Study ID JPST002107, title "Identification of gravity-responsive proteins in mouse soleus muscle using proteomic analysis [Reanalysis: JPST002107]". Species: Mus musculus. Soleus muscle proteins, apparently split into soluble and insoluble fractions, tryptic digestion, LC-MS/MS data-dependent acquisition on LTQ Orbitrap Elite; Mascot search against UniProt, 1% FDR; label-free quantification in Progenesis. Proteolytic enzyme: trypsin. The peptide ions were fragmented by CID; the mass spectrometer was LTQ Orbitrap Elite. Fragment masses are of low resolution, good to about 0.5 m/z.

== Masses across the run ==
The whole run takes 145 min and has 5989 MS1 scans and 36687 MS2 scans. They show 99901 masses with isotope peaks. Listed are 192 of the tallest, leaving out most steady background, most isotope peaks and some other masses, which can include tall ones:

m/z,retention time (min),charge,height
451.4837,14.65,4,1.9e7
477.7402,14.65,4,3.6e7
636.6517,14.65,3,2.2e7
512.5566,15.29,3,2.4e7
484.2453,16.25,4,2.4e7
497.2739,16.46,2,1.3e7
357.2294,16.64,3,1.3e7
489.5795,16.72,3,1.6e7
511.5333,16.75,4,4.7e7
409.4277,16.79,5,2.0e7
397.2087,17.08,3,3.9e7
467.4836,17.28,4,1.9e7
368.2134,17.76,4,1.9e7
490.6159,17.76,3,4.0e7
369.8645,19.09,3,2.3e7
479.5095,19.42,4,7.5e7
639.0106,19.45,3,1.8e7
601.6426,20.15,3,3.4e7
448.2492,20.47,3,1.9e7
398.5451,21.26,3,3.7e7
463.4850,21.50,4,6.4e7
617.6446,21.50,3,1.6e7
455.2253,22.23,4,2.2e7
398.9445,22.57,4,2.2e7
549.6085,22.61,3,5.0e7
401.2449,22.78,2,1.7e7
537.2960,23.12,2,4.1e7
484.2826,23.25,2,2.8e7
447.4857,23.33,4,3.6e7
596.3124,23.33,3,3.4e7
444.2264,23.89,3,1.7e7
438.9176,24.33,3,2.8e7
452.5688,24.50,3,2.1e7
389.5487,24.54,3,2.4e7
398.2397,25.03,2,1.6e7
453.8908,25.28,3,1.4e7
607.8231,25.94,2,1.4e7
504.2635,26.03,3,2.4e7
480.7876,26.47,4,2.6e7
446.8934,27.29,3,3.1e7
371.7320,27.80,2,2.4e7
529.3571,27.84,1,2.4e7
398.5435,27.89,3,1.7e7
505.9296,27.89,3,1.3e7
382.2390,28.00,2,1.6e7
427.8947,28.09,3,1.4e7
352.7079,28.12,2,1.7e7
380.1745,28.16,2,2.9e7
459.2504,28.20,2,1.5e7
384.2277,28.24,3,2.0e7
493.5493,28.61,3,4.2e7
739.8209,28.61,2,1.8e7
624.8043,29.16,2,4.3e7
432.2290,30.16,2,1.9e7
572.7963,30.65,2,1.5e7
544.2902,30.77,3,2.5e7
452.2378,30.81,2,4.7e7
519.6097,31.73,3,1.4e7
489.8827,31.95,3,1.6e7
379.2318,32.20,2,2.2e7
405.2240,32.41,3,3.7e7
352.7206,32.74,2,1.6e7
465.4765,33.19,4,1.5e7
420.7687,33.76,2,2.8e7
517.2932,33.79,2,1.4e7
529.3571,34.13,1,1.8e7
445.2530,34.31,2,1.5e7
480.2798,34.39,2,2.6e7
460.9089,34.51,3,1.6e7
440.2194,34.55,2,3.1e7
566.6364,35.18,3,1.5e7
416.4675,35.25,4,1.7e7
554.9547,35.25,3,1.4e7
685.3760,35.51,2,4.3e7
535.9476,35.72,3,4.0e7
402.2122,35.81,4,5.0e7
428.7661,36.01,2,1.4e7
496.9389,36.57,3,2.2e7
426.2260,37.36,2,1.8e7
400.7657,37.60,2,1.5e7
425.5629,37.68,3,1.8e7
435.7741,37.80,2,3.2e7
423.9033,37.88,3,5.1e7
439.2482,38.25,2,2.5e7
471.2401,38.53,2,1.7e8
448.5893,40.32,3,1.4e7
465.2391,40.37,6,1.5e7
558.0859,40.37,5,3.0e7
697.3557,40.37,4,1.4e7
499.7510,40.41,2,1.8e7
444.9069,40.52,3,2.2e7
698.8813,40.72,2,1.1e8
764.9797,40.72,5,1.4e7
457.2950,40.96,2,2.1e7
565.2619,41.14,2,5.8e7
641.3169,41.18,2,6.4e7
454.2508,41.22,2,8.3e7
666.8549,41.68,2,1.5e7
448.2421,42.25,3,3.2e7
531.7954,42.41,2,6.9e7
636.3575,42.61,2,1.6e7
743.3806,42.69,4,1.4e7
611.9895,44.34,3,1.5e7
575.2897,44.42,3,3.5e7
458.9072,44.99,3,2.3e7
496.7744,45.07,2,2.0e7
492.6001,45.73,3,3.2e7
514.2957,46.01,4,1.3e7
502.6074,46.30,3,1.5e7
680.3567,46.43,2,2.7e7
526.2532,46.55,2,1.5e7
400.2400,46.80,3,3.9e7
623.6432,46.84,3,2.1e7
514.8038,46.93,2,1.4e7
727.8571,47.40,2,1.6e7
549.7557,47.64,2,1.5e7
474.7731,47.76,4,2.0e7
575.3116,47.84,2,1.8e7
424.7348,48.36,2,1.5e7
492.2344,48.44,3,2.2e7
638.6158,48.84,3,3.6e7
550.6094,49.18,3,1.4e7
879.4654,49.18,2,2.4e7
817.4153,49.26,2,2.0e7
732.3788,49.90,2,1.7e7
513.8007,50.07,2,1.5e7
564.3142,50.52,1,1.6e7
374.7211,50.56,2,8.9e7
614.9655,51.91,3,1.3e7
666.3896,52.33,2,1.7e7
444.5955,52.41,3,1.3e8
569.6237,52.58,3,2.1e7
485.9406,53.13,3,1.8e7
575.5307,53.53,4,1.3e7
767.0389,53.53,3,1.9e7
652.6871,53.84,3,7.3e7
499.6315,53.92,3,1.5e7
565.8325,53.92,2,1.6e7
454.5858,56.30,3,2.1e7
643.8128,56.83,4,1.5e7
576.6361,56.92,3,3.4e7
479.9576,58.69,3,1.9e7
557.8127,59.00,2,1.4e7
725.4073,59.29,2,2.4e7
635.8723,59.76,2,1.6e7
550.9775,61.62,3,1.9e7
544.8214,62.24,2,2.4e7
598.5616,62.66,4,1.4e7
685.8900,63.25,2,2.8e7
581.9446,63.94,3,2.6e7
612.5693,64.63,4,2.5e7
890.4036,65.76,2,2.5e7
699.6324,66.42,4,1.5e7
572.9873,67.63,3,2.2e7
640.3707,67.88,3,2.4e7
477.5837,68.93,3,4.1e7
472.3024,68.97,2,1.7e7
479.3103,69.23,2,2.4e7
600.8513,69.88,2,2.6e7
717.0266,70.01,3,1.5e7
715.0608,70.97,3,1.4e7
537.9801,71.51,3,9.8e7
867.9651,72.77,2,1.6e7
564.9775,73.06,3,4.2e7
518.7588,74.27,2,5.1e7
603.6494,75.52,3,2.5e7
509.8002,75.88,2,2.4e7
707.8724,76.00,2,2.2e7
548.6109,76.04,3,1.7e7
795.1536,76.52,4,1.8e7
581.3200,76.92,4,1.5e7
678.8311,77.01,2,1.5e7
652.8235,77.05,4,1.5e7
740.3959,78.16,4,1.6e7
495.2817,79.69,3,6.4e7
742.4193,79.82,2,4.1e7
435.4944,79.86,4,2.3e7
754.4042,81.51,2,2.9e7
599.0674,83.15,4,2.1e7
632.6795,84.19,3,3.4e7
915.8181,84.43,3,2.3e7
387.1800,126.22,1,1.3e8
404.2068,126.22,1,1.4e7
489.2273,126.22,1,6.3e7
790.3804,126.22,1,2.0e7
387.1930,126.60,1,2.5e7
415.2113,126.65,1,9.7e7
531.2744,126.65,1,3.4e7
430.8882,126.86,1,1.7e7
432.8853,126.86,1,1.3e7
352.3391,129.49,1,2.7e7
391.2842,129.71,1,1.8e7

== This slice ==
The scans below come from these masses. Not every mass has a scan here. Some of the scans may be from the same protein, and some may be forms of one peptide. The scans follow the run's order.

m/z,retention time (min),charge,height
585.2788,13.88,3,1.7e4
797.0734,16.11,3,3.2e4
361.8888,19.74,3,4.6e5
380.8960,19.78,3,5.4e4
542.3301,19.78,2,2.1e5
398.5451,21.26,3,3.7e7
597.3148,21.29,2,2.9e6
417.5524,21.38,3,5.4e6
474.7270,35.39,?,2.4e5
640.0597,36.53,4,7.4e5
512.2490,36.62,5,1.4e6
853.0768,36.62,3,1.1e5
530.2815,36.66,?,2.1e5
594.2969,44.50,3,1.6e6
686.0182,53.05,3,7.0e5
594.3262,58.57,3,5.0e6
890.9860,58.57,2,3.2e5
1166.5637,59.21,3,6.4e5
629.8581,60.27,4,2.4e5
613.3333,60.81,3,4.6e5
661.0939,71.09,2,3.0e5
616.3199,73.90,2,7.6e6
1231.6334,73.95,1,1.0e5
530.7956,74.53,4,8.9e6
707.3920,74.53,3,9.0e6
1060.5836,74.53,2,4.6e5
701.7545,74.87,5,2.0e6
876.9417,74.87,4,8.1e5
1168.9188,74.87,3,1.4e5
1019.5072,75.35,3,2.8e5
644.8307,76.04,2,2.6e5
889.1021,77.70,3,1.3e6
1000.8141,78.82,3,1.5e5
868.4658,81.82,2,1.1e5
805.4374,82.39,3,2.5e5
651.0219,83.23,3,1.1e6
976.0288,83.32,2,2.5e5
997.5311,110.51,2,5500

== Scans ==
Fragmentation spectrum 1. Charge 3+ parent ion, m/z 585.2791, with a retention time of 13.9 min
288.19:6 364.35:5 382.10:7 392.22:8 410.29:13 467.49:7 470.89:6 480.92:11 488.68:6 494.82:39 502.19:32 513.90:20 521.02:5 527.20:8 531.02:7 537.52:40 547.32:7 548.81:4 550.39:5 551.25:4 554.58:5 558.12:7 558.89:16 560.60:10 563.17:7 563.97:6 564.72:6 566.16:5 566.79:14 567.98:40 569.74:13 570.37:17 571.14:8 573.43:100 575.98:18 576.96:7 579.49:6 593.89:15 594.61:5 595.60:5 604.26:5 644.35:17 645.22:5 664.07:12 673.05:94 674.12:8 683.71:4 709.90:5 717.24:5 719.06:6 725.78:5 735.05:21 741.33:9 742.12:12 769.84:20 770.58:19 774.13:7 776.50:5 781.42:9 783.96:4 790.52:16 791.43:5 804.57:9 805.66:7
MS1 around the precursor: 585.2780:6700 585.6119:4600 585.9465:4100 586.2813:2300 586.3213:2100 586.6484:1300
Fragment matches:
m/z 547.32: y5
m/z 804.57: y7
m/z 480.92: y8(2+)
m/z 593.89: y10(2+)
m/z 644.35: y11(2+)
m/z 673.05: y12(2+)
m/z 741.33: y13(2+)
m/z 494.82: y13(3+)
m/z 769.84: y14(2+)
m/z 513.90: y14(3+)
m/z 537.52: y15(3+)
m/z 410.29: b5
m/z 790.52: b16(2+)
m/z 781.42: b16-18(2+)
Candidate: GSAGHGTPERQETAAER
Confidence: confident, 99%

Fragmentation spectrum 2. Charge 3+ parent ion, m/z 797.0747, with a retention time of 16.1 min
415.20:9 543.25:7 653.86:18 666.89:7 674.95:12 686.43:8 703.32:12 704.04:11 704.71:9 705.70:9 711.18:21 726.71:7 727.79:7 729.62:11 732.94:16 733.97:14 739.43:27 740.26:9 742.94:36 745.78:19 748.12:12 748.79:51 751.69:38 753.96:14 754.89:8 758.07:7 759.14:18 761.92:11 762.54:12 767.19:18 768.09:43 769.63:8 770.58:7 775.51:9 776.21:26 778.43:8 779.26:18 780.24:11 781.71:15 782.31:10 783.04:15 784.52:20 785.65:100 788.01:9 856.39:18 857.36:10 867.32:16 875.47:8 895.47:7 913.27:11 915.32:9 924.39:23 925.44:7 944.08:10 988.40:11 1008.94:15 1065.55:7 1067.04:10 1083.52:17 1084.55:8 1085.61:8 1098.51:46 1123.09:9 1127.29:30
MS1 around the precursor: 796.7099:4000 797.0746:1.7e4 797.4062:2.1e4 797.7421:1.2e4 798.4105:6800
Fragment matches:
m/z 867.32: y7
m/z 1083.52: y9
m/z 703.32: y11(2+)
m/z 988.40: y16(2+)
m/z 1098.51: y18(2+)
m/z 751.69: y19(3+)
m/z 415.20: b4
m/z 543.25: b5
m/z 856.39: b8
m/z 653.86: b11(2+)
m/z 761.92: b13(2+)
m/z 944.08: b16(2+)
m/z 748.79: b19(3+)
m/z 875.47: y14(2+) or b15(2+)
m/z 857.36: b8+i
m/z 1084.55: y9+i
Candidate: HGGYKPTDKHK(+57.02)TDLNHENLK
Confidence: doubtful, 25%
Alternative assignments: HGGYKPTDKH(+57.02)KTDLNHENLK - doubtful, 25%; HGGYKPTDK(+57.02)HKTDLNHENLK - doubtful, 20%
Same sequence; the site is what is uncertain.

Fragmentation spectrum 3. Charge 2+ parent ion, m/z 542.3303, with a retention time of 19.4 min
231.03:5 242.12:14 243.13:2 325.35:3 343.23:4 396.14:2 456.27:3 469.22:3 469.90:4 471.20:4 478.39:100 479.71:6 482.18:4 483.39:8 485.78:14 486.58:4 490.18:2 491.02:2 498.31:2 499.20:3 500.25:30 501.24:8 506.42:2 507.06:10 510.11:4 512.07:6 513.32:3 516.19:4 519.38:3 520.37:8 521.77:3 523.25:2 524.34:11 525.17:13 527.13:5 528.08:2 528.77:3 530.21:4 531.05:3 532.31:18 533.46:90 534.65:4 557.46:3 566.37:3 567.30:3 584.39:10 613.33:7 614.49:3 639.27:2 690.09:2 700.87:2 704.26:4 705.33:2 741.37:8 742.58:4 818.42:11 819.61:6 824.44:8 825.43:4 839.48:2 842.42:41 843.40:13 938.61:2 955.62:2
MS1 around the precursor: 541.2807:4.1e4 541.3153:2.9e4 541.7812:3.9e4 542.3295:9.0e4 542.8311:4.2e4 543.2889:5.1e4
Fragment matches:
m/z 500.25: y4
m/z 613.33: y5
m/z 741.37: y6
m/z 842.42: y7
m/z 485.78: y8(2+)
m/z 242.12: b2
m/z 343.23: b3
m/z 471.20: b4
m/z 584.39: b5
m/z 824.44: y7-18
m/z 566.37: b5-18
m/z 567.30: b5-17
m/z 533.46: parent-18(2+)
m/z 501.24: y4+i
m/z 614.49: y5+i
m/z 843.40: y7+i
Candidate: LKTQLPQQK
Confidence: confident, 99%

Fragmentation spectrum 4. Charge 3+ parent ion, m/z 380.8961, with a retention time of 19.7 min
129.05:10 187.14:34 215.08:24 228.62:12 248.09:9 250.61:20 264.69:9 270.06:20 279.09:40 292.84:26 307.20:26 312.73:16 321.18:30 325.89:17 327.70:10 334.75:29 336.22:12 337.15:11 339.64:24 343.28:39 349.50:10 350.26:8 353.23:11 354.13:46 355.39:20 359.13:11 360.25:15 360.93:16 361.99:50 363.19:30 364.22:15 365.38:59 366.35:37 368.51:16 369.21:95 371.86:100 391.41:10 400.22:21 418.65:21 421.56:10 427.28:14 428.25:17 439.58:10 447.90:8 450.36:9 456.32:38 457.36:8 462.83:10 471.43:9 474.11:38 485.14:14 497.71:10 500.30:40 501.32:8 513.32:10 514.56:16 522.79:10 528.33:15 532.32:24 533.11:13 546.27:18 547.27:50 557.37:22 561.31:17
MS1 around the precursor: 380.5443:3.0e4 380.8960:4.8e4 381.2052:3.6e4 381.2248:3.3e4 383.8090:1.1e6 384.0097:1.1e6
Fragment matches: -
Candidate: no peptide assigned

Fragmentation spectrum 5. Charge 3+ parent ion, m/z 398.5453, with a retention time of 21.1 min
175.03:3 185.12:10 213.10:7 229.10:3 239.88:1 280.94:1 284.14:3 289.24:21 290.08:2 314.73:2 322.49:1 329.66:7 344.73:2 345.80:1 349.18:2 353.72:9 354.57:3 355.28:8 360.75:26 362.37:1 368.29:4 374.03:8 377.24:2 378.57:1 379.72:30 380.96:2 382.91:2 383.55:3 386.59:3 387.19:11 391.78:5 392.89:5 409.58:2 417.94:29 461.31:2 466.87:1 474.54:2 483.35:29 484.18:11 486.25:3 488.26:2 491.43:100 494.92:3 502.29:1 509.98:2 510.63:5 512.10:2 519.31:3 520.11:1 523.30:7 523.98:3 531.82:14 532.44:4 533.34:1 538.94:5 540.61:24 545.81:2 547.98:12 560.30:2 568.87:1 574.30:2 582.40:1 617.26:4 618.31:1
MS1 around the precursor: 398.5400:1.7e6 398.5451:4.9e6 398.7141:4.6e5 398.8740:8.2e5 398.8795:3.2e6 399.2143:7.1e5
Fragment matches:
m/z 175.03: y1
m/z 289.24: y4(2+)
m/z 353.72: y5(2+)
m/z 417.94: y6(2+)
m/z 483.35: y7(2+)
m/z 540.61: y8(2+)
m/z 360.75: y8(3+)
m/z 379.72: y9(3+)
m/z 229.10: b3
m/z 617.26: b6
m/z 618.31: b6+i
Candidate: GGNMKEVFRR
Confidence: confident, 99%

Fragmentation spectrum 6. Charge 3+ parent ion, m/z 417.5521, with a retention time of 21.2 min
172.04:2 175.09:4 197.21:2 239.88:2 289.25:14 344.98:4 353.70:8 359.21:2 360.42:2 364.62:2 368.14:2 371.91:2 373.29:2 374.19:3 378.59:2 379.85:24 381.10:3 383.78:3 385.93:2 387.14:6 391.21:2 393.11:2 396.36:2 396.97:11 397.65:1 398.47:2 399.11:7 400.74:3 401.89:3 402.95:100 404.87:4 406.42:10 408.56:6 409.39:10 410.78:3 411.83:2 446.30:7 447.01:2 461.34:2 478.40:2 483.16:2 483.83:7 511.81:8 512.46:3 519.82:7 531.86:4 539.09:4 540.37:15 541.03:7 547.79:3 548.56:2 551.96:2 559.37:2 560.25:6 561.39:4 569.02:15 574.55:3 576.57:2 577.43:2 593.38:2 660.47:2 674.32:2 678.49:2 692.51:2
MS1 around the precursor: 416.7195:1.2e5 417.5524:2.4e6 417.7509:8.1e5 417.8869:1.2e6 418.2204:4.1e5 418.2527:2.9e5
Fragment matches:
m/z 175.09: y1
m/z 577.43: y4
m/z 289.25: y4(2+)
m/z 446.30: y6(2+)
m/z 511.81: y7(2+)
m/z 569.02: y8(2+)
m/z 379.85: y8(3+)
m/z 674.32: b6
Candidate: GGNMK(+57.02)EVFRR
Confidence: tentative, 45%
Alternative assignments: (+57.02)-GGNMKEVFRR - doubtful, 25%
Same sequence; the site is what is uncertain.

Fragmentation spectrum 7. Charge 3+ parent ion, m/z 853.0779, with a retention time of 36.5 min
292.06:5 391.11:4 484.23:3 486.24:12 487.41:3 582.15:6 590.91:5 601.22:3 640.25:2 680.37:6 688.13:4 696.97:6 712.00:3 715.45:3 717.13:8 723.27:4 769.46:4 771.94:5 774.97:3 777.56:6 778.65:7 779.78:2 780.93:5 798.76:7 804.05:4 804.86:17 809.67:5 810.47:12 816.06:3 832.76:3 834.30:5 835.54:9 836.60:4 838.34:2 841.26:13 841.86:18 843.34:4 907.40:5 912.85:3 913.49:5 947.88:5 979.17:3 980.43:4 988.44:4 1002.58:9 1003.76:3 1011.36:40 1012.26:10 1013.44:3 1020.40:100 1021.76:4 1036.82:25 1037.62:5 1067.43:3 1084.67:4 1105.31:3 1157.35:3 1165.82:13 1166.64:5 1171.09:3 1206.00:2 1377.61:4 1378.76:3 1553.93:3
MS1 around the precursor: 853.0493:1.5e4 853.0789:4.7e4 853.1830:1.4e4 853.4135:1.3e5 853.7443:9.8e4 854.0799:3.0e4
Fragment matches:
m/z 486.24: y4
m/z 601.22: y5
m/z 715.45: y6
m/z 980.43: y8
m/z 1067.43: y9
m/z 590.91: y10(2+)
m/z 696.97: y12(2+)
m/z 778.65: y13(2+)
m/z 907.40: y15(2+)
m/z 1020.40: y17(2+)
m/z 1002.58: b8
m/z 1377.61: b11
m/z 979.17: b16(2+)
m/z 1036.82: b17(2+)
m/z 1105.31: b18(2+)
m/z 804.86: b20(3+)
m/z 835.54: y7-17
m/z 1011.36: y17-18(2+)
m/z 1165.82: y19(2+) or b9
m/z 487.41: y4+i
m/z 836.60: y7-17+i
m/z 1003.76: b8+i
m/z 1378.76: b11+i
Candidate: LNYKPQEEYPDLSKHNN(+0.98)HMAK
Confidence: fairly confident, 90%
Alternative assignments: LNYKPQEEYPDLSKHN(+0.98)NHMAK - doubtful, 5%
Same sequence; the site is what is uncertain.

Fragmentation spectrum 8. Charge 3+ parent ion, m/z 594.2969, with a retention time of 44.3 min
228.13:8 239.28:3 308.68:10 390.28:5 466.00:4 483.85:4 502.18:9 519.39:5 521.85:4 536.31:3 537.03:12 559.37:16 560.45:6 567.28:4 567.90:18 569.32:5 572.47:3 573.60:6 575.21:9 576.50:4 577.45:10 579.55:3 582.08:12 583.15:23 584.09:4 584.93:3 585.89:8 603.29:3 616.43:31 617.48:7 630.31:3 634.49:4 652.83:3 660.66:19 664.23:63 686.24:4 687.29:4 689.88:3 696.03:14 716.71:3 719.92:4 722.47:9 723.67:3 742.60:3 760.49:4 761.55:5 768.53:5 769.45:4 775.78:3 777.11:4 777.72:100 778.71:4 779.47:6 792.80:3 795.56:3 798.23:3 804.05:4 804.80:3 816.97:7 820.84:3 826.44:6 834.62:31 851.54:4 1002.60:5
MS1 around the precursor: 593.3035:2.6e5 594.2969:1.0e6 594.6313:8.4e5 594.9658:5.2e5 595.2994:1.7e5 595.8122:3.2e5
Fragment matches:
m/z 779.47: y6
m/z 696.03: y11(2+)
m/z 777.72: y12(2+)
m/z 834.62: y13(2+)
m/z 228.13: b2
m/z 1002.60: b8
m/z 308.68: b5(2+) or y5(2+)
m/z 583.15: y9(2+) or b9(2+)
m/z 616.43: y5 or b5
Candidate: LNYKPQEEYPD(+57.02)LSK
Confidence: tentative, 45%
Alternative assignments: LNYK(+57.02)PQEEYPDLSK - doubtful, 10%; LNYKPQEEYPDLSK(+57.02) - doubtful, 10%; LNYKPQE(+57.02)EYPDLSK - doubtful, 5%
Same sequence; the site is what is uncertain.

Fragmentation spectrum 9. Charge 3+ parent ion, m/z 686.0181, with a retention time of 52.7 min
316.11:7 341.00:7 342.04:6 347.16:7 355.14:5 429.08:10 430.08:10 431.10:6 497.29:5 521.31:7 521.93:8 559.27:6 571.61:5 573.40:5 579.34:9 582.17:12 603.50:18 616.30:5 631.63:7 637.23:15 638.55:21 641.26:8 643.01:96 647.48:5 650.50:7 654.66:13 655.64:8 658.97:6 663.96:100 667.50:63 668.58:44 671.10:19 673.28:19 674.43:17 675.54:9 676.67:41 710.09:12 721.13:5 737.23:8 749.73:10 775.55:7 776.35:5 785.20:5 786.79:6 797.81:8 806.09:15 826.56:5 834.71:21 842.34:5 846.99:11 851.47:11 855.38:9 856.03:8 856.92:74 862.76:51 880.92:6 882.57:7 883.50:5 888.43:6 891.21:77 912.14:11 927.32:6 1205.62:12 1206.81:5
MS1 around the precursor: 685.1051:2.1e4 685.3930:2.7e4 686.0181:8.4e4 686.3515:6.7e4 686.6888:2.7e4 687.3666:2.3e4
Fragment matches:
m/z 347.16: y3
m/z 559.27: y5
m/z 667.50: y11(2+)
m/z 806.09: y13(2+)
m/z 862.76: y14(2+)
m/z 637.23: y15(3+)
m/z 749.73: b11(2+)
m/z 797.81: b12(2+)
m/z 855.38: b13(2+)
m/z 912.14: b14(2+)
m/z 316.11: b2-17
m/z 603.50: y10(2+) or b9(2+)
m/z 851.47: y7 or b6
m/z 1205.62: y10 or b9
Candidate: FK(+57.02)LNYKPQEEYPDLSK
Confidence: doubtful, 35%
Alternative assignments: (+57.02)-FKLNYKPQEEYPDLSK - doubtful, 20%; FKLNYK(+57.02)PQEEYPDLSK - doubtful, 10%
Same sequence; the site is what is uncertain.

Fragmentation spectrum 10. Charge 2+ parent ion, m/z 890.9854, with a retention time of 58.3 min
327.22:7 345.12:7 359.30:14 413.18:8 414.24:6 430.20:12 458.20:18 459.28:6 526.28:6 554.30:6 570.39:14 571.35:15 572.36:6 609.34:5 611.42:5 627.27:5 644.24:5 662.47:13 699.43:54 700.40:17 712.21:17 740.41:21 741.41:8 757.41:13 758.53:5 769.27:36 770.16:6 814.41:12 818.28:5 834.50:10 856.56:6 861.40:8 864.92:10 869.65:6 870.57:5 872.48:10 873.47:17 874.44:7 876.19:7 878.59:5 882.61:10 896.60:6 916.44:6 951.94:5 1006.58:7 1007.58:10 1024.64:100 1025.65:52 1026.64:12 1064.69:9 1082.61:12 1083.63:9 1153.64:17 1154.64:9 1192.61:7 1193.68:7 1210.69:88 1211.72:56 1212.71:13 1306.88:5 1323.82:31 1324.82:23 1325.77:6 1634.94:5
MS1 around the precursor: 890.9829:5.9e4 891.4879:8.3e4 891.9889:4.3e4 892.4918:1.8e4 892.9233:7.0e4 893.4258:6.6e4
Fragment matches:
m/z 570.39: y5
m/z 699.43: y6
m/z 814.41: y7
m/z 1024.64: y9
m/z 1153.64: y10
m/z 1210.69: y11
m/z 1323.82: y12
m/z 662.47: y12(2+)
m/z 712.21: y13(2+)
m/z 769.27: y14(2+)
m/z 834.50: y15(2+)
m/z 359.30: b3
m/z 458.20: b4
m/z 571.35: b5
m/z 757.41: b7
m/z 1082.61: b10
m/z 1634.94: b15
m/z 1006.58: y9-18
m/z 1007.58: y9-17
m/z 1192.61: y11-18
m/z 554.30: b5-17
m/z 611.42: b6-17
m/z 740.41: b7-17
m/z 1064.69: b10-18
m/z 430.20: a4
m/z 459.28: b4+i
m/z 572.36: b5+i
m/z 700.40: y6+i
m/z 741.41: b7-17+i
m/z 758.53: b7+i
m/z 1025.65: y9+i
m/z 1083.63: b10+i
m/z 1154.64: y10+i
m/z 1211.72: y11+i
m/z 1324.82: y12+i
Candidate: IMNVIGEPIDERGPIK
Confidence: confident, 99%

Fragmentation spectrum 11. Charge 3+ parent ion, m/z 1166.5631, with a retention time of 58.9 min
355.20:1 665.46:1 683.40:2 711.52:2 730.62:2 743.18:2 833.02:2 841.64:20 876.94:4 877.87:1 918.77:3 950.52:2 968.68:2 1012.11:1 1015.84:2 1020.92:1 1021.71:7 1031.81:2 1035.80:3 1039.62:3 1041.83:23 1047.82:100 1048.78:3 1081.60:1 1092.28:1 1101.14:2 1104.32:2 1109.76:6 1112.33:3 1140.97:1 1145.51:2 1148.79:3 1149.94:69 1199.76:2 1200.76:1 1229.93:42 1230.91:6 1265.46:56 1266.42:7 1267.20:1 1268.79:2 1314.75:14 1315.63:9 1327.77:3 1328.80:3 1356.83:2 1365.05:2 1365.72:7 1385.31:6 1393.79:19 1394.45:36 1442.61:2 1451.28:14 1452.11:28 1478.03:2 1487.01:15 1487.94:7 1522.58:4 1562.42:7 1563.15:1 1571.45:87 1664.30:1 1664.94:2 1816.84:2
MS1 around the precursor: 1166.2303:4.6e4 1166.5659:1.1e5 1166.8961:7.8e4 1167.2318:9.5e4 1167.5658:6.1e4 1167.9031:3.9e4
Fragment matches:
m/z 1327.77: y12
m/z 841.64: y15(2+)
m/z 876.94: y16(2+)
m/z 1021.71: y18(2+)
m/z 1149.94: y20(2+)
m/z 1229.93: y21(2+)
m/z 1265.46: y22(2+)
m/z 1314.75: y23(2+)
m/z 1365.72: y24(2+)
m/z 1394.45: y25(2+)
m/z 1452.11: y26(2+)
m/z 1487.01: y27(2+)
m/z 1522.58: y28(2+)
m/z 1571.45: y29(2+)
m/z 1047.82: y29(3+)
m/z 1039.62: b12
m/z 1199.76: b13
m/z 1442.61: y26-18(2+)
m/z 683.40: a8
m/z 1200.76: b13+i
m/z 1328.80: y12+i
Candidate: VAGEPAADGTVAC(+57.02)PC(+57.02)C(+57.02)Q(+0.98)APTRPQALSTNLQLSR
Confidence: leaning, 75%
Alternative assignments: VAGEPAADGTVAC(+57.02)PC(+57.02)C(+57.02)QAPTRPQALSTNLQLSR as its M+1 isotope - doubtful, 10%; VAGEPAADGTVAC(+57.02)PC(+57.02)C(+57.02)QAPTRPQ(+0.98)ALSTNLQLSR - doubtful, 5%

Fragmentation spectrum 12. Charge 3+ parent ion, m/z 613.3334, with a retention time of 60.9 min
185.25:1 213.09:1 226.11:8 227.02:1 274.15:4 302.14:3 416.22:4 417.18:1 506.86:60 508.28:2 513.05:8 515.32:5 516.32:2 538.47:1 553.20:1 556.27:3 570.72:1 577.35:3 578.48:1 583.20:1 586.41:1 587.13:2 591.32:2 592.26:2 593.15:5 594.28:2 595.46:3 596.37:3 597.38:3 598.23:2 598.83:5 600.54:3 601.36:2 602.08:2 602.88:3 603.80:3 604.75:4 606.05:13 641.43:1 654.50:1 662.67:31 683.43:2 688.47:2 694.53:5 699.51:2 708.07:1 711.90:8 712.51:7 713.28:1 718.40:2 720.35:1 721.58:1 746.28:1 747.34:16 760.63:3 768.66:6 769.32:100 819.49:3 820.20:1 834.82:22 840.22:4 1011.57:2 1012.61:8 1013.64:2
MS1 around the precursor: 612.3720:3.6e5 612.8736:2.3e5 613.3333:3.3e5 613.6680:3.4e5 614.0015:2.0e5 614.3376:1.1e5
Compared with scan 10, the neutral mass is about 57.02 Da heavier. Shared peaks include scan 10's y12(2+), y13(2+), y14(2+) and y15(2+). Moved by the same mass: that scan's b3 to 416.22, b4 to 515.32.
Fragment matches:
m/z 577.35: y10(2+)
m/z 606.05: y11(2+)
m/z 662.67: y12(2+)
m/z 711.90: y13(2+)
m/z 769.32: y14(2+)
m/z 834.82: y15(2+)
m/z 302.14: b2
m/z 416.22: b3
m/z 515.32: b4
m/z 274.15: a2
m/z 417.18: b3+i
m/z 516.32: b4+i
Candidate: (+57.02)-IMNVIGEPIDERGPIK
Confidence: fairly confident, 85%

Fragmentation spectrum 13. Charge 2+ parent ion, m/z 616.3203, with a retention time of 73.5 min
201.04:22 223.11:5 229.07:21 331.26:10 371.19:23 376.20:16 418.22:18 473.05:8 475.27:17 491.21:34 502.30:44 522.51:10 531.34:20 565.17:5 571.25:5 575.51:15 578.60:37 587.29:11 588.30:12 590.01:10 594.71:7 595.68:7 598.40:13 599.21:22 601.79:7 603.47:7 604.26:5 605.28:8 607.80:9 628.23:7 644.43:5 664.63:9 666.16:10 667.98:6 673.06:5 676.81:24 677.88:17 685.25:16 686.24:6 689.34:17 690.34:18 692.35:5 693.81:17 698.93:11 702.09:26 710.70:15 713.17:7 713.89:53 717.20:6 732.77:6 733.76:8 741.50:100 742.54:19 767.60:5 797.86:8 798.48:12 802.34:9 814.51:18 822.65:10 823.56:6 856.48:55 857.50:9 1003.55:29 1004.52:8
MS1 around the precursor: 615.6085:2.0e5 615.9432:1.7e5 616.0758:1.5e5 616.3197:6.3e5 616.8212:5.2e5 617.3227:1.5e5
Fragment matches:
m/z 418.22: y3
m/z 531.34: y4
m/z 644.43: y5
m/z 741.50: y6
m/z 371.19: y6(2+)
m/z 856.48: y7
m/z 1003.55: y8
m/z 502.30: y8(2+)
m/z 229.07: b2
m/z 376.20: b3
m/z 491.21: b4
m/z 588.30: b5
m/z 814.51: b7
m/z 571.25: b5-17
m/z 742.54: y6+i
m/z 857.50: y7+i
m/z 1004.52: y8+i
Candidate: DLFDPIIQDR
Confidence: confident, 99%

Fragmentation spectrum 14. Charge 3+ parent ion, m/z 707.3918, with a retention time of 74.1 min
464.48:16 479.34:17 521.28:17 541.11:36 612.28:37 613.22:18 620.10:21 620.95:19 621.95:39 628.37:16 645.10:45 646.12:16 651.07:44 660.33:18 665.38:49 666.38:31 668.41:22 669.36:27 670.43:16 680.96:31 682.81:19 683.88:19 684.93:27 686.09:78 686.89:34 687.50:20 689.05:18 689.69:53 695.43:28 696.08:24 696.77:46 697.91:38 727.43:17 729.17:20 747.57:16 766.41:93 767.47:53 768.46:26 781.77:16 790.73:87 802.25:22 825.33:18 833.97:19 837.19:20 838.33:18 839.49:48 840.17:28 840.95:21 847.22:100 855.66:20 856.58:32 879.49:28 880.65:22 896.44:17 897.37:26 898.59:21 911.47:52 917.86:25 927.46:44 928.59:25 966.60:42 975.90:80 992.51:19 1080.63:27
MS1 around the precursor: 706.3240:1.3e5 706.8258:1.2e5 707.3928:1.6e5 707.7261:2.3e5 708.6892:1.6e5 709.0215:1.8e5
Fragment matches:
m/z 479.34: y4
m/z 665.38: y6
m/z 766.41: y7
m/z 879.49: y8
m/z 966.60: y9
m/z 1080.63: y10
m/z 541.11: y10(2+)
m/z 790.73: y15(2+)
m/z 847.22: y16(2+)
m/z 911.47: y17(2+)
m/z 975.90: y18(2+)
m/z 651.07: y18(3+)
m/z 628.37: b6
m/z 727.43: b7
m/z 856.58: b8
m/z 927.46: b9
m/z 464.48: b9(2+)
m/z 767.47: y7+i
m/z 928.59: b9+i
Candidate: AVEKLSVEALNSLTGEFKGK
Confidence: confident, 99%

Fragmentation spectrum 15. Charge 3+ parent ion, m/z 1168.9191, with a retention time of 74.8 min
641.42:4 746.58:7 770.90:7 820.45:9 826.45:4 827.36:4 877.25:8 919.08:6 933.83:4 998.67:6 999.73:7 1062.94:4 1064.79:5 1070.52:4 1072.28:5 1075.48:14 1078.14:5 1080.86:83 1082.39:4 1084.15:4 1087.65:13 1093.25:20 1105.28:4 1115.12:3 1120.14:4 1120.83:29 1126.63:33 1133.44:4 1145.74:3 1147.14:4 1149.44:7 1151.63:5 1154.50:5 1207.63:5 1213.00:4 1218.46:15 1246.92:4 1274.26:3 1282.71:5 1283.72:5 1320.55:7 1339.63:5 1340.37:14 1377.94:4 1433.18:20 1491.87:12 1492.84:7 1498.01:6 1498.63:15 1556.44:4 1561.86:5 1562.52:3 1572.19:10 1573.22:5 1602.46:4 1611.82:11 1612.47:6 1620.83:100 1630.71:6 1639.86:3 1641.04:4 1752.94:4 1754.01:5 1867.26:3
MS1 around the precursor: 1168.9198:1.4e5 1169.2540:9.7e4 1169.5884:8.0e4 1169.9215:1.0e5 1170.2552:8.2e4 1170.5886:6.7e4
Fragment matches:
m/z 1491.87: y15
m/z 746.58: y15(2+)
m/z 826.45: y16(2+)
m/z 1064.79: y20(2+)
m/z 1093.25: y21(2+)
m/z 1218.46: y23(2+)
m/z 1282.71: y24(2+)
m/z 1339.63: y25(2+)
m/z 1433.18: y26(2+)
m/z 1498.63: y27(2+)
m/z 1572.19: y28(2+)
m/z 1126.63: y30(3+)
m/z 641.42: b6
m/z 827.36: b7
m/z 1070.52: b9
m/z 1207.63: b10
m/z 770.90: b13(2+)
m/z 1639.86: b14
m/z 820.45: b14(2+)
m/z 1213.00: b21(2+)
m/z 1561.86: b29(2+)
m/z 1087.65: b30(3+)
m/z 877.25: y17(2+) or b15(2+)
m/z 1080.86: y11 or y29(3+)
m/z 1492.84: y15+i
m/z 1641.04: b14+i
Candidate: AGHPFMWNEHLGYVLTC(+57.02)PSNLGTGLRGGVHVK
Confidence: confident, 99%

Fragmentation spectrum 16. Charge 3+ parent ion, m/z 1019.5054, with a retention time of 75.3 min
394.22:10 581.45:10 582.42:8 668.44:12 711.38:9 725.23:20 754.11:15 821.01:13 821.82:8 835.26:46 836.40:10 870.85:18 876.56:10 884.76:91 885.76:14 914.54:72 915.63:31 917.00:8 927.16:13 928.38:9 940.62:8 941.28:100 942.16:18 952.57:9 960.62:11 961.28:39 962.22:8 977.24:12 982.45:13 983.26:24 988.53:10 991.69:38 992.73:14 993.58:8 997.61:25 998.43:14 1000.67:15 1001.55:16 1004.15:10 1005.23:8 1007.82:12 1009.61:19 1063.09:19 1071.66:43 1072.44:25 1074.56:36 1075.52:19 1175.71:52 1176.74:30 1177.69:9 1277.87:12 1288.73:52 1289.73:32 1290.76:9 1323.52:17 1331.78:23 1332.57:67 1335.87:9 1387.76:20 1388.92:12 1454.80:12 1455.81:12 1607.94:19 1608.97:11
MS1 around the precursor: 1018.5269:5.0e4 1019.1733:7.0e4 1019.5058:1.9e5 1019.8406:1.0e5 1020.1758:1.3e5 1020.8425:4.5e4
Fragment matches:
m/z 914.54: y9
m/z 1074.56: y10
m/z 1175.71: y11
m/z 1288.73: y12
m/z 1387.76: y13
m/z 1607.94: y15
m/z 1332.57: y23(2+)
m/z 394.22: b4
m/z 754.11: b13(2+)
m/z 835.26: b14(2+)
m/z 884.76: b15(2+)
m/z 941.28: b16(2+)
m/z 1277.87: b22(2+)
m/z 1455.81: y26-18(2+)
m/z 983.26: b17-18(2+)
m/z 1063.09: b18-18(2+)
m/z 915.63: y9+i
m/z 1075.52: y10+i
m/z 1176.74: y11+i
m/z 1289.73: y12+i
m/z 1388.92: y13+i
m/z 1608.97: y15+i
Candidate: KAGHPFMWN(+0.98)EHLGYVLTC(+57.02)PSNLGTGLR
Confidence: tentative, 40%
Alternative assignments: KAGHPFMWNEHLGYVLTC(+57.02)PSNLGTGLR as its M+1 isotope - tentative, 40%
A deamidated peptide is hard to tell from a heavier isotope of the unmodified one.

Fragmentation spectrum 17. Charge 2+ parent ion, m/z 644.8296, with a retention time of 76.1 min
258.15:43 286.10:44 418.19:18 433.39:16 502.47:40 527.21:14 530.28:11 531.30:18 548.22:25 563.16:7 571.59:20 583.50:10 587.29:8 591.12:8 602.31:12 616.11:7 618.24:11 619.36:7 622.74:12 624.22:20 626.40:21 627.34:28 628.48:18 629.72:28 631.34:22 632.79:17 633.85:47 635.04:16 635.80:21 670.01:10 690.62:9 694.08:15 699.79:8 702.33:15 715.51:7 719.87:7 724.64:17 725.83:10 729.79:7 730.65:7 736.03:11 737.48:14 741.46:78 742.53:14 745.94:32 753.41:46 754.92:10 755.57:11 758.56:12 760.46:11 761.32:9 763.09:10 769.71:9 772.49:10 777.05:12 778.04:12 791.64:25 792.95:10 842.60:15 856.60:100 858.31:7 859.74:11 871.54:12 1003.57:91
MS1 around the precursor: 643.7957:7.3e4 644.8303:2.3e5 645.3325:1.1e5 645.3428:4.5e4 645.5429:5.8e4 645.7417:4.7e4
Fragment matches:
m/z 418.19: y3
m/z 531.30: y4
m/z 741.46: y6
m/z 856.60: y7
m/z 1003.57: y8
m/z 502.47: y8(2+)
m/z 286.10: b2
m/z 548.22: b4
m/z 871.54: b7
m/z 626.40: y5-18
m/z 530.28: b4-18
m/z 258.15: a2
m/z 627.34: b5-18 or y5-17
m/z 635.80: parent-18(2+)
m/z 742.53: y6+i
Candidate: (+57.02)-DLFDPIIQDR
Confidence: doubtful, 35%
Alternative assignments: D(+57.02)LFDPIIQDR - doubtful, 25%
Same sequence; the site is what is uncertain.

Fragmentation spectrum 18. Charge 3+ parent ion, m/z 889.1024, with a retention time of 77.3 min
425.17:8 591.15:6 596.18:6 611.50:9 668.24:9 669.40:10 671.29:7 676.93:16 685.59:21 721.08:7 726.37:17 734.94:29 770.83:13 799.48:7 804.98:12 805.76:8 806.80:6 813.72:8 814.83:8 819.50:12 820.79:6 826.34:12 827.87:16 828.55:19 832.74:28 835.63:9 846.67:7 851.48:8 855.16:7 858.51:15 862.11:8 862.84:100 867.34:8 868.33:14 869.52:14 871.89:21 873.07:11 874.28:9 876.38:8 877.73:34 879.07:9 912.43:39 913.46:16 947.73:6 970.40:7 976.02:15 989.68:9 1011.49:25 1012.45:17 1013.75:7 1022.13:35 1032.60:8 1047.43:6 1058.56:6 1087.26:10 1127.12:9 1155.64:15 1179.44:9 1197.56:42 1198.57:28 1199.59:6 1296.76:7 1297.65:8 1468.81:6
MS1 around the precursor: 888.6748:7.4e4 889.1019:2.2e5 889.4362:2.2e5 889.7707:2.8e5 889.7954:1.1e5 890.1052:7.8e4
Fragment matches:
m/z 425.17: y3
m/z 669.40: y5
m/z 912.43: y7
m/z 1011.49: y8
m/z 1197.56: y9
m/z 1296.76: y10
m/z 851.48: y20(3+)
m/z 685.59: b11(2+)
m/z 1468.81: b12
m/z 734.94: b12(2+)
m/z 827.87: b13(2+)
m/z 877.73: b14(2+)
m/z 876.38: b7-18
m/z 813.72: y19(3+) or y13-18(2+)
m/z 913.46: y7+i
m/z 1012.45: y8+i
m/z 1198.57: y9+i
Candidate: (+57.02)-GIWHNDNKSFLVWVNEEDHLR
Confidence: doubtful, 15%
Alternative assignments: GIWHNDNK(+57.02)SFLVWVNEEDHLR - doubtful, 10%; GIWH(+57.02)NDNKSFLVWVNEEDHLR - doubtful, 5%
Same sequence; the site is what is uncertain.

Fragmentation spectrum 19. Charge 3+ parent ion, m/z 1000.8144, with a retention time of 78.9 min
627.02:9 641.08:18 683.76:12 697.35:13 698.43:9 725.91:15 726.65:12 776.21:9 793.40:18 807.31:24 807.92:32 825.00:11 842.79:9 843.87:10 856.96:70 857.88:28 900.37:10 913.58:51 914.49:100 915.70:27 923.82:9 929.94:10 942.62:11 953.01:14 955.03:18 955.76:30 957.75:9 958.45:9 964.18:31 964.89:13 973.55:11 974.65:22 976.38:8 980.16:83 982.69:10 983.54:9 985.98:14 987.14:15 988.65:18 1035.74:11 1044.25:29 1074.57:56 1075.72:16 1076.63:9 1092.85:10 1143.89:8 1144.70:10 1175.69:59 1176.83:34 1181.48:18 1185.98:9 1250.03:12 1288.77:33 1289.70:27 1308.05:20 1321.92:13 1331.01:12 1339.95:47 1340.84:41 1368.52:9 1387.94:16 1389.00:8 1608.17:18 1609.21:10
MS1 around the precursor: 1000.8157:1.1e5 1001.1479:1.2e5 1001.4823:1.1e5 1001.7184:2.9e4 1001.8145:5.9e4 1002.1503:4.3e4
Fragment matches:
m/z 914.49: y9
m/z 1074.57: y10
m/z 1175.69: y11
m/z 1288.77: y12
m/z 1387.94: y13
m/z 776.21: y14(2+)
m/z 929.94: y17(2+)
m/z 1339.95: y23(2+)
m/z 958.45: y24(3+)
m/z 900.37: b7
m/z 641.08: b10(2+)
m/z 725.91: b12(2+)
m/z 807.31: b13(2+)
m/z 856.96: b14(2+)
m/z 913.58: b15(2+)
m/z 964.18: b16(2+)
m/z 1044.25: b17(2+)
m/z 1092.85: b18(2+)
m/z 1250.03: b21(2+)
m/z 955.03: b16-18(2+)
m/z 697.35: b11(2+) or b6-17
m/z 1075.72: y10+i
m/z 1176.83: y11+i
m/z 1289.70: y12+i
m/z 1389.00: y13+i
Candidate: AGH(+57.02)PFM(+15.99)WNEHLGYVLTC(+57.02)PSNLGTGLR
Confidence: tentative, 50%
Alternative assignments: (+57.02)-AGHPFM(+15.99)WNEHLGYVLTC(+57.02)PSNLGTGLR - doubtful, 15%
Same sequence; the site is what is uncertain.

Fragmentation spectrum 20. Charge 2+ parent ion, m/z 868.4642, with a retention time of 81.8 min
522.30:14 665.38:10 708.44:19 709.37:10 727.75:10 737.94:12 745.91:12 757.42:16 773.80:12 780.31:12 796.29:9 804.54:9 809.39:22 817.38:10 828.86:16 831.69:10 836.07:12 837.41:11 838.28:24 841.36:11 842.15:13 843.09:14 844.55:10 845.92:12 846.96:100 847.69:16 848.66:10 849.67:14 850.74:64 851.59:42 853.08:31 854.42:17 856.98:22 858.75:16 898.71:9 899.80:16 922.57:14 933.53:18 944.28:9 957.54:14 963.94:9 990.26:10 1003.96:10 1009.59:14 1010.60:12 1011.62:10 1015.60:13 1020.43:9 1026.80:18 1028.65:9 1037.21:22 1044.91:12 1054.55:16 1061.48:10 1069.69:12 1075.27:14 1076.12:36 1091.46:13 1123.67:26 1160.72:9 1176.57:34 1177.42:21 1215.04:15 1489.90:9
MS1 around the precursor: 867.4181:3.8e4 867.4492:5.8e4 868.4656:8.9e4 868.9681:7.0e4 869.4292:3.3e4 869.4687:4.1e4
Fragment matches: -
Candidate: unknown

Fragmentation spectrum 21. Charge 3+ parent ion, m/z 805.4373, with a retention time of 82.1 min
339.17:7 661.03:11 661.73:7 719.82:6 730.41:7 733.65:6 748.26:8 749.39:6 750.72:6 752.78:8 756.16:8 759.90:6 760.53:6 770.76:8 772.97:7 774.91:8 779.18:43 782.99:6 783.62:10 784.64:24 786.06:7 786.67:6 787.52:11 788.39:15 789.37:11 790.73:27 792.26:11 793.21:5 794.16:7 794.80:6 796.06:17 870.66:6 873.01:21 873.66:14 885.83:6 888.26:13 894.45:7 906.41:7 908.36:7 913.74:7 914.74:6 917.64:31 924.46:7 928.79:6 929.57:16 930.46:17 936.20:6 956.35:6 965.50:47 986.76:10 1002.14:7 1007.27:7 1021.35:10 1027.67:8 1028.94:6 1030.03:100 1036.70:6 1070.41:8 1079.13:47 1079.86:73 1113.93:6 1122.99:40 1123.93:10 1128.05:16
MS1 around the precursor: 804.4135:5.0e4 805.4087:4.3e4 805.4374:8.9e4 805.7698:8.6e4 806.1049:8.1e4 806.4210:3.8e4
Fragment matches:
m/z 873.01: y15(2+)
m/z 929.57: y16(2+)
m/z 965.50: y17(2+)
m/z 1079.13: y19(2+)
m/z 1122.99: y20(2+)
m/z 784.64: b7
m/z 1030.03: y18(2+) or b18(2+)
Candidate: (+57.02)-LSVEALNSLTGEFKGKYYPLK
Confidence: doubtful, 30%

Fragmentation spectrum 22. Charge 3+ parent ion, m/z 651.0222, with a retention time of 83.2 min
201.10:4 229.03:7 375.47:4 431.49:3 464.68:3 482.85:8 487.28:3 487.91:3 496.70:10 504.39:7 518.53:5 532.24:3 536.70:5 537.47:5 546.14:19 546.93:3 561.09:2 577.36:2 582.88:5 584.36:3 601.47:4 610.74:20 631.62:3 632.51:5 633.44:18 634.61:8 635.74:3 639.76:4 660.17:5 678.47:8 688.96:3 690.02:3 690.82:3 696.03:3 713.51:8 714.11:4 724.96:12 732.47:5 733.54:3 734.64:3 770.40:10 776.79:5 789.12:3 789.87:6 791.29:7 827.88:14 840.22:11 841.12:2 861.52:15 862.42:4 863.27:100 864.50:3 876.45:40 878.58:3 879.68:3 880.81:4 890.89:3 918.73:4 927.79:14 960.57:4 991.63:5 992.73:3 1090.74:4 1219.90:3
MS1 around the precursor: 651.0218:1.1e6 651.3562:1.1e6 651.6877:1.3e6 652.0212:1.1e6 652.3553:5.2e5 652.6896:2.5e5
Fragment matches:
m/z 504.39: y4
m/z 633.44: y5
m/z 861.52: y7
m/z 960.57: y8
m/z 876.45: y15(2+)
m/z 201.10: b2
m/z 878.58: b8
m/z 991.63: b9
m/z 496.70: b9(2+)
m/z 1090.74: b10
m/z 546.14: b10(2+)
m/z 610.74: b11(2+)
m/z 789.12: b14(2+)
m/z 634.61: y5+i
m/z 862.42: y7+i
m/z 992.73: b9+i
Candidate: TVAVLEHQLVEVEETVR
Confidence: confident, 99%

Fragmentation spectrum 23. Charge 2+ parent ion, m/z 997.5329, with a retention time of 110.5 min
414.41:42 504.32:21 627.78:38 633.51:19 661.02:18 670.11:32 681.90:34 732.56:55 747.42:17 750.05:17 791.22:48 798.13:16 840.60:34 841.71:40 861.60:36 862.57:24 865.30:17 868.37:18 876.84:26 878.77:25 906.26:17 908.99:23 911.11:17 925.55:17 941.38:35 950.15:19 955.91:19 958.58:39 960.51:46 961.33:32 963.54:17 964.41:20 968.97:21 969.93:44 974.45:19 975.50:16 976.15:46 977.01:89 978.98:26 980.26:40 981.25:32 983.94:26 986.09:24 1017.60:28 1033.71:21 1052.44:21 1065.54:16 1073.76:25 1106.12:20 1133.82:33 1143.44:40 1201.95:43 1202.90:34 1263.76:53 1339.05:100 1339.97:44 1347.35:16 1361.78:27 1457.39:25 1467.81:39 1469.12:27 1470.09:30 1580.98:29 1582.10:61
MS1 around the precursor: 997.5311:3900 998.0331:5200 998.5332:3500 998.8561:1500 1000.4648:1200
Compared with scan 22, the neutral mass is about 43.01 Da heavier. Shared peaks include scan 22's y4, y5, y7 and y8. Moved by the same mass: scan 22's b10 to 1133.82.
Fragment matches:
m/z 504.32: y4
m/z 633.51: y5
m/z 732.56: y6
m/z 861.60: y7
m/z 960.51: y8
m/z 1073.76: y9
m/z 1201.95: y10
m/z 1339.05: y11
m/z 670.11: y11(2+)
m/z 1467.81: y12
m/z 1580.98: y13
m/z 791.22: y13(2+)
m/z 840.60: y14(2+)
m/z 414.41: b4
m/z 1133.82: b10
m/z 1361.78: b12
m/z 1017.60: b9-17
m/z 862.57: y7+i
m/z 961.33: y8+i
m/z 1202.90: y10+i
m/z 1339.97: y11+i
Candidate: (+43.01)-TVAVLEHQLVEVEETVR
Confidence: fairly confident, 85%

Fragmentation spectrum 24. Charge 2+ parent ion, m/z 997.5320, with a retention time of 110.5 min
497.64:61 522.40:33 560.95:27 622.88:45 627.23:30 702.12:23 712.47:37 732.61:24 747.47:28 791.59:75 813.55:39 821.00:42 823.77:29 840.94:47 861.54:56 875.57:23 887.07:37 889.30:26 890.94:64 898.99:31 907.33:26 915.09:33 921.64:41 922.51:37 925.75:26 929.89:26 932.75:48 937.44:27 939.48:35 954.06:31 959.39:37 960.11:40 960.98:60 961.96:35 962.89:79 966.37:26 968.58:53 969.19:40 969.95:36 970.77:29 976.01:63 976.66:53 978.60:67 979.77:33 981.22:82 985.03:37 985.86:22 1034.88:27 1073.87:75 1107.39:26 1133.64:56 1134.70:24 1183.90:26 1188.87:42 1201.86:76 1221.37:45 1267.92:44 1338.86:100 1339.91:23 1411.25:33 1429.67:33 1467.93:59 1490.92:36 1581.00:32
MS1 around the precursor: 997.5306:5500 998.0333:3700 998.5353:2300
The same precursor as scan 23 and at about the same time. The peaks in common include scan 23's y6, y7, y9, y10, y11, y12, y13 and y14(2+).
Fragment matches:
m/z 732.61: y6
m/z 861.54: y7
m/z 1073.87: y9
m/z 1201.86: y10
m/z 1338.86: y11
m/z 1467.93: y12
m/z 1581.00: y13
m/z 840.94: y14(2+)
m/z 925.75: y16(2+)
m/z 921.64: b8
m/z 1034.88: b9
m/z 1133.64: b10
m/z 1490.92: b13
m/z 1183.90: y10-18
m/z 1134.70: b10+i
m/z 1339.91: y11+i
Candidate: (+43.01)-TVAVLEHQLVEVEETVR
Confidence: leaning, 65%

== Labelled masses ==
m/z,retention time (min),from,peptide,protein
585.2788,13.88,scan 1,GSAGHGTPERQETAAER,Xirp1
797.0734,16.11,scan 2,HGGYKPTDKHK(+57.02)TDLNHENLK (only a guess),"Ckm, if the peptide is right"
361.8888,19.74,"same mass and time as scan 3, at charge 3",LKTQLPQQK,Trim72
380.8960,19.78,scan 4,unlabelled,-
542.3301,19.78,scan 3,LKTQLPQQK,Trim72
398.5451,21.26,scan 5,GGNMKEVFRR,Ckm
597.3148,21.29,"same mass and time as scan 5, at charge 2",GGNMKEVFRR,Ckm
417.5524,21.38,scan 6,GGNMK(+57.02)EVFRR (only a guess),"Ckm, if the peptide is right"
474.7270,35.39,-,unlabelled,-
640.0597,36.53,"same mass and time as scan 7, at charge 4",LNYKPQEEYPDLSKHNN(+0.98)HMAK (site uncertain),Ckm
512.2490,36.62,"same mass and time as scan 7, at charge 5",LNYKPQEEYPDLSKHNN(+0.98)HMAK (site uncertain),Ckm
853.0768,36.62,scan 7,LNYKPQEEYPDLSKHNN(+0.98)HMAK (site uncertain),Ckm
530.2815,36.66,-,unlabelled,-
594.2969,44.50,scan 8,LNYKPQEEYPD(+57.02)LSK (only a guess),"Ckm, if the peptide is right"
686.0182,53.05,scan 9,FK(+57.02)LNYKPQEEYPDLSK (only a guess),"Ckm, if the peptide is right"
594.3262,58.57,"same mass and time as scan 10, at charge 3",IMNVIGEPIDERGPIK,Atp5f1b
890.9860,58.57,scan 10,IMNVIGEPIDERGPIK,Atp5f1b
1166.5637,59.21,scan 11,VAGEPAADGTVAC(+57.02)PC(+57.02)C(+57.02)Q(+0.98)APTRPQALSTNLQLSR (modification uncertain),Trim72
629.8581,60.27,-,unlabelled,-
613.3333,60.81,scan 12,(+57.02)-IMNVIGEPIDERGPIK,Atp5f1b
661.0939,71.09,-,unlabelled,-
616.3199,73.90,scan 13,DLFDPIIQDR,Ckm
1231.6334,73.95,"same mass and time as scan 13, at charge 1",DLFDPIIQDR,Ckm
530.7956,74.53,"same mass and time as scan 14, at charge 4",AVEKLSVEALNSLTGEFKGK,Ckm
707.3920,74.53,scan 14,AVEKLSVEALNSLTGEFKGK,Ckm
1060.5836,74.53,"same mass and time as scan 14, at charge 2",AVEKLSVEALNSLTGEFKGK,Ckm
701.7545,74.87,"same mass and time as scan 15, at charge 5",AGHPFMWNEHLGYVLTC(+57.02)PSNLGTGLRGGVHVK,Ckm
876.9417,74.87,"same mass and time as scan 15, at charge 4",AGHPFMWNEHLGYVLTC(+57.02)PSNLGTGLRGGVHVK,Ckm
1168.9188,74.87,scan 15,AGHPFMWNEHLGYVLTC(+57.02)PSNLGTGLRGGVHVK,Ckm
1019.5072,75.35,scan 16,KAGHPFMWN(+0.98)EHLGYVLTC(+57.02)PSNLGTGLR (only a guess),"Ckm, if the peptide is right"
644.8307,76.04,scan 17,(+57.02)-DLFDPIIQDR (only a guess),"Ckm, if the peptide is right"
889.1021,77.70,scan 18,(+57.02)-GIWHNDNKSFLVWVNEEDHLR (only a guess),"Ckm, if the peptide is right"
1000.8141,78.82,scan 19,AGH(+57.02)PFM(+15.99)WNEHLGYVLTC(+57.02)PSNLGTGLR (only a guess),"Ckm, if the peptide is right"
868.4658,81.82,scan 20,unlabelled,-
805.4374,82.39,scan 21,(+57.02)-LSVEALNSLTGEFKGKYYPLK (only a guess),"Ckm, if the peptide is right"
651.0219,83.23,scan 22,TVAVLEHQLVEVEETVR,Trim72
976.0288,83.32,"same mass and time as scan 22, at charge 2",TVAVLEHQLVEVEETVR,Trim72
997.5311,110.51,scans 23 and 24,(+43.01)-TVAVLEHQLVEVEETVR,Trim72

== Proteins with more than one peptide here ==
- Scans 3, 11, 22 and 23: 3 peptides of Tripartite motif-containing protein 72 (Trim72, Q1XH17). These scans cover residues 41-73, 129-137 and 150-166 of its 477 residues. Scan 24 may belong here too.
- Scans 5, 7, 13, 14 and 15: 5 peptides of Creatine kinase M-type (Ckm, P07310). These scans cover residues 12-32, 87-96, 153-172, 243-252 and 267-298 of its 381 residues. Scans 2, 6, 8, 9, 16, 17, 18, 19 and 21 may belong here too.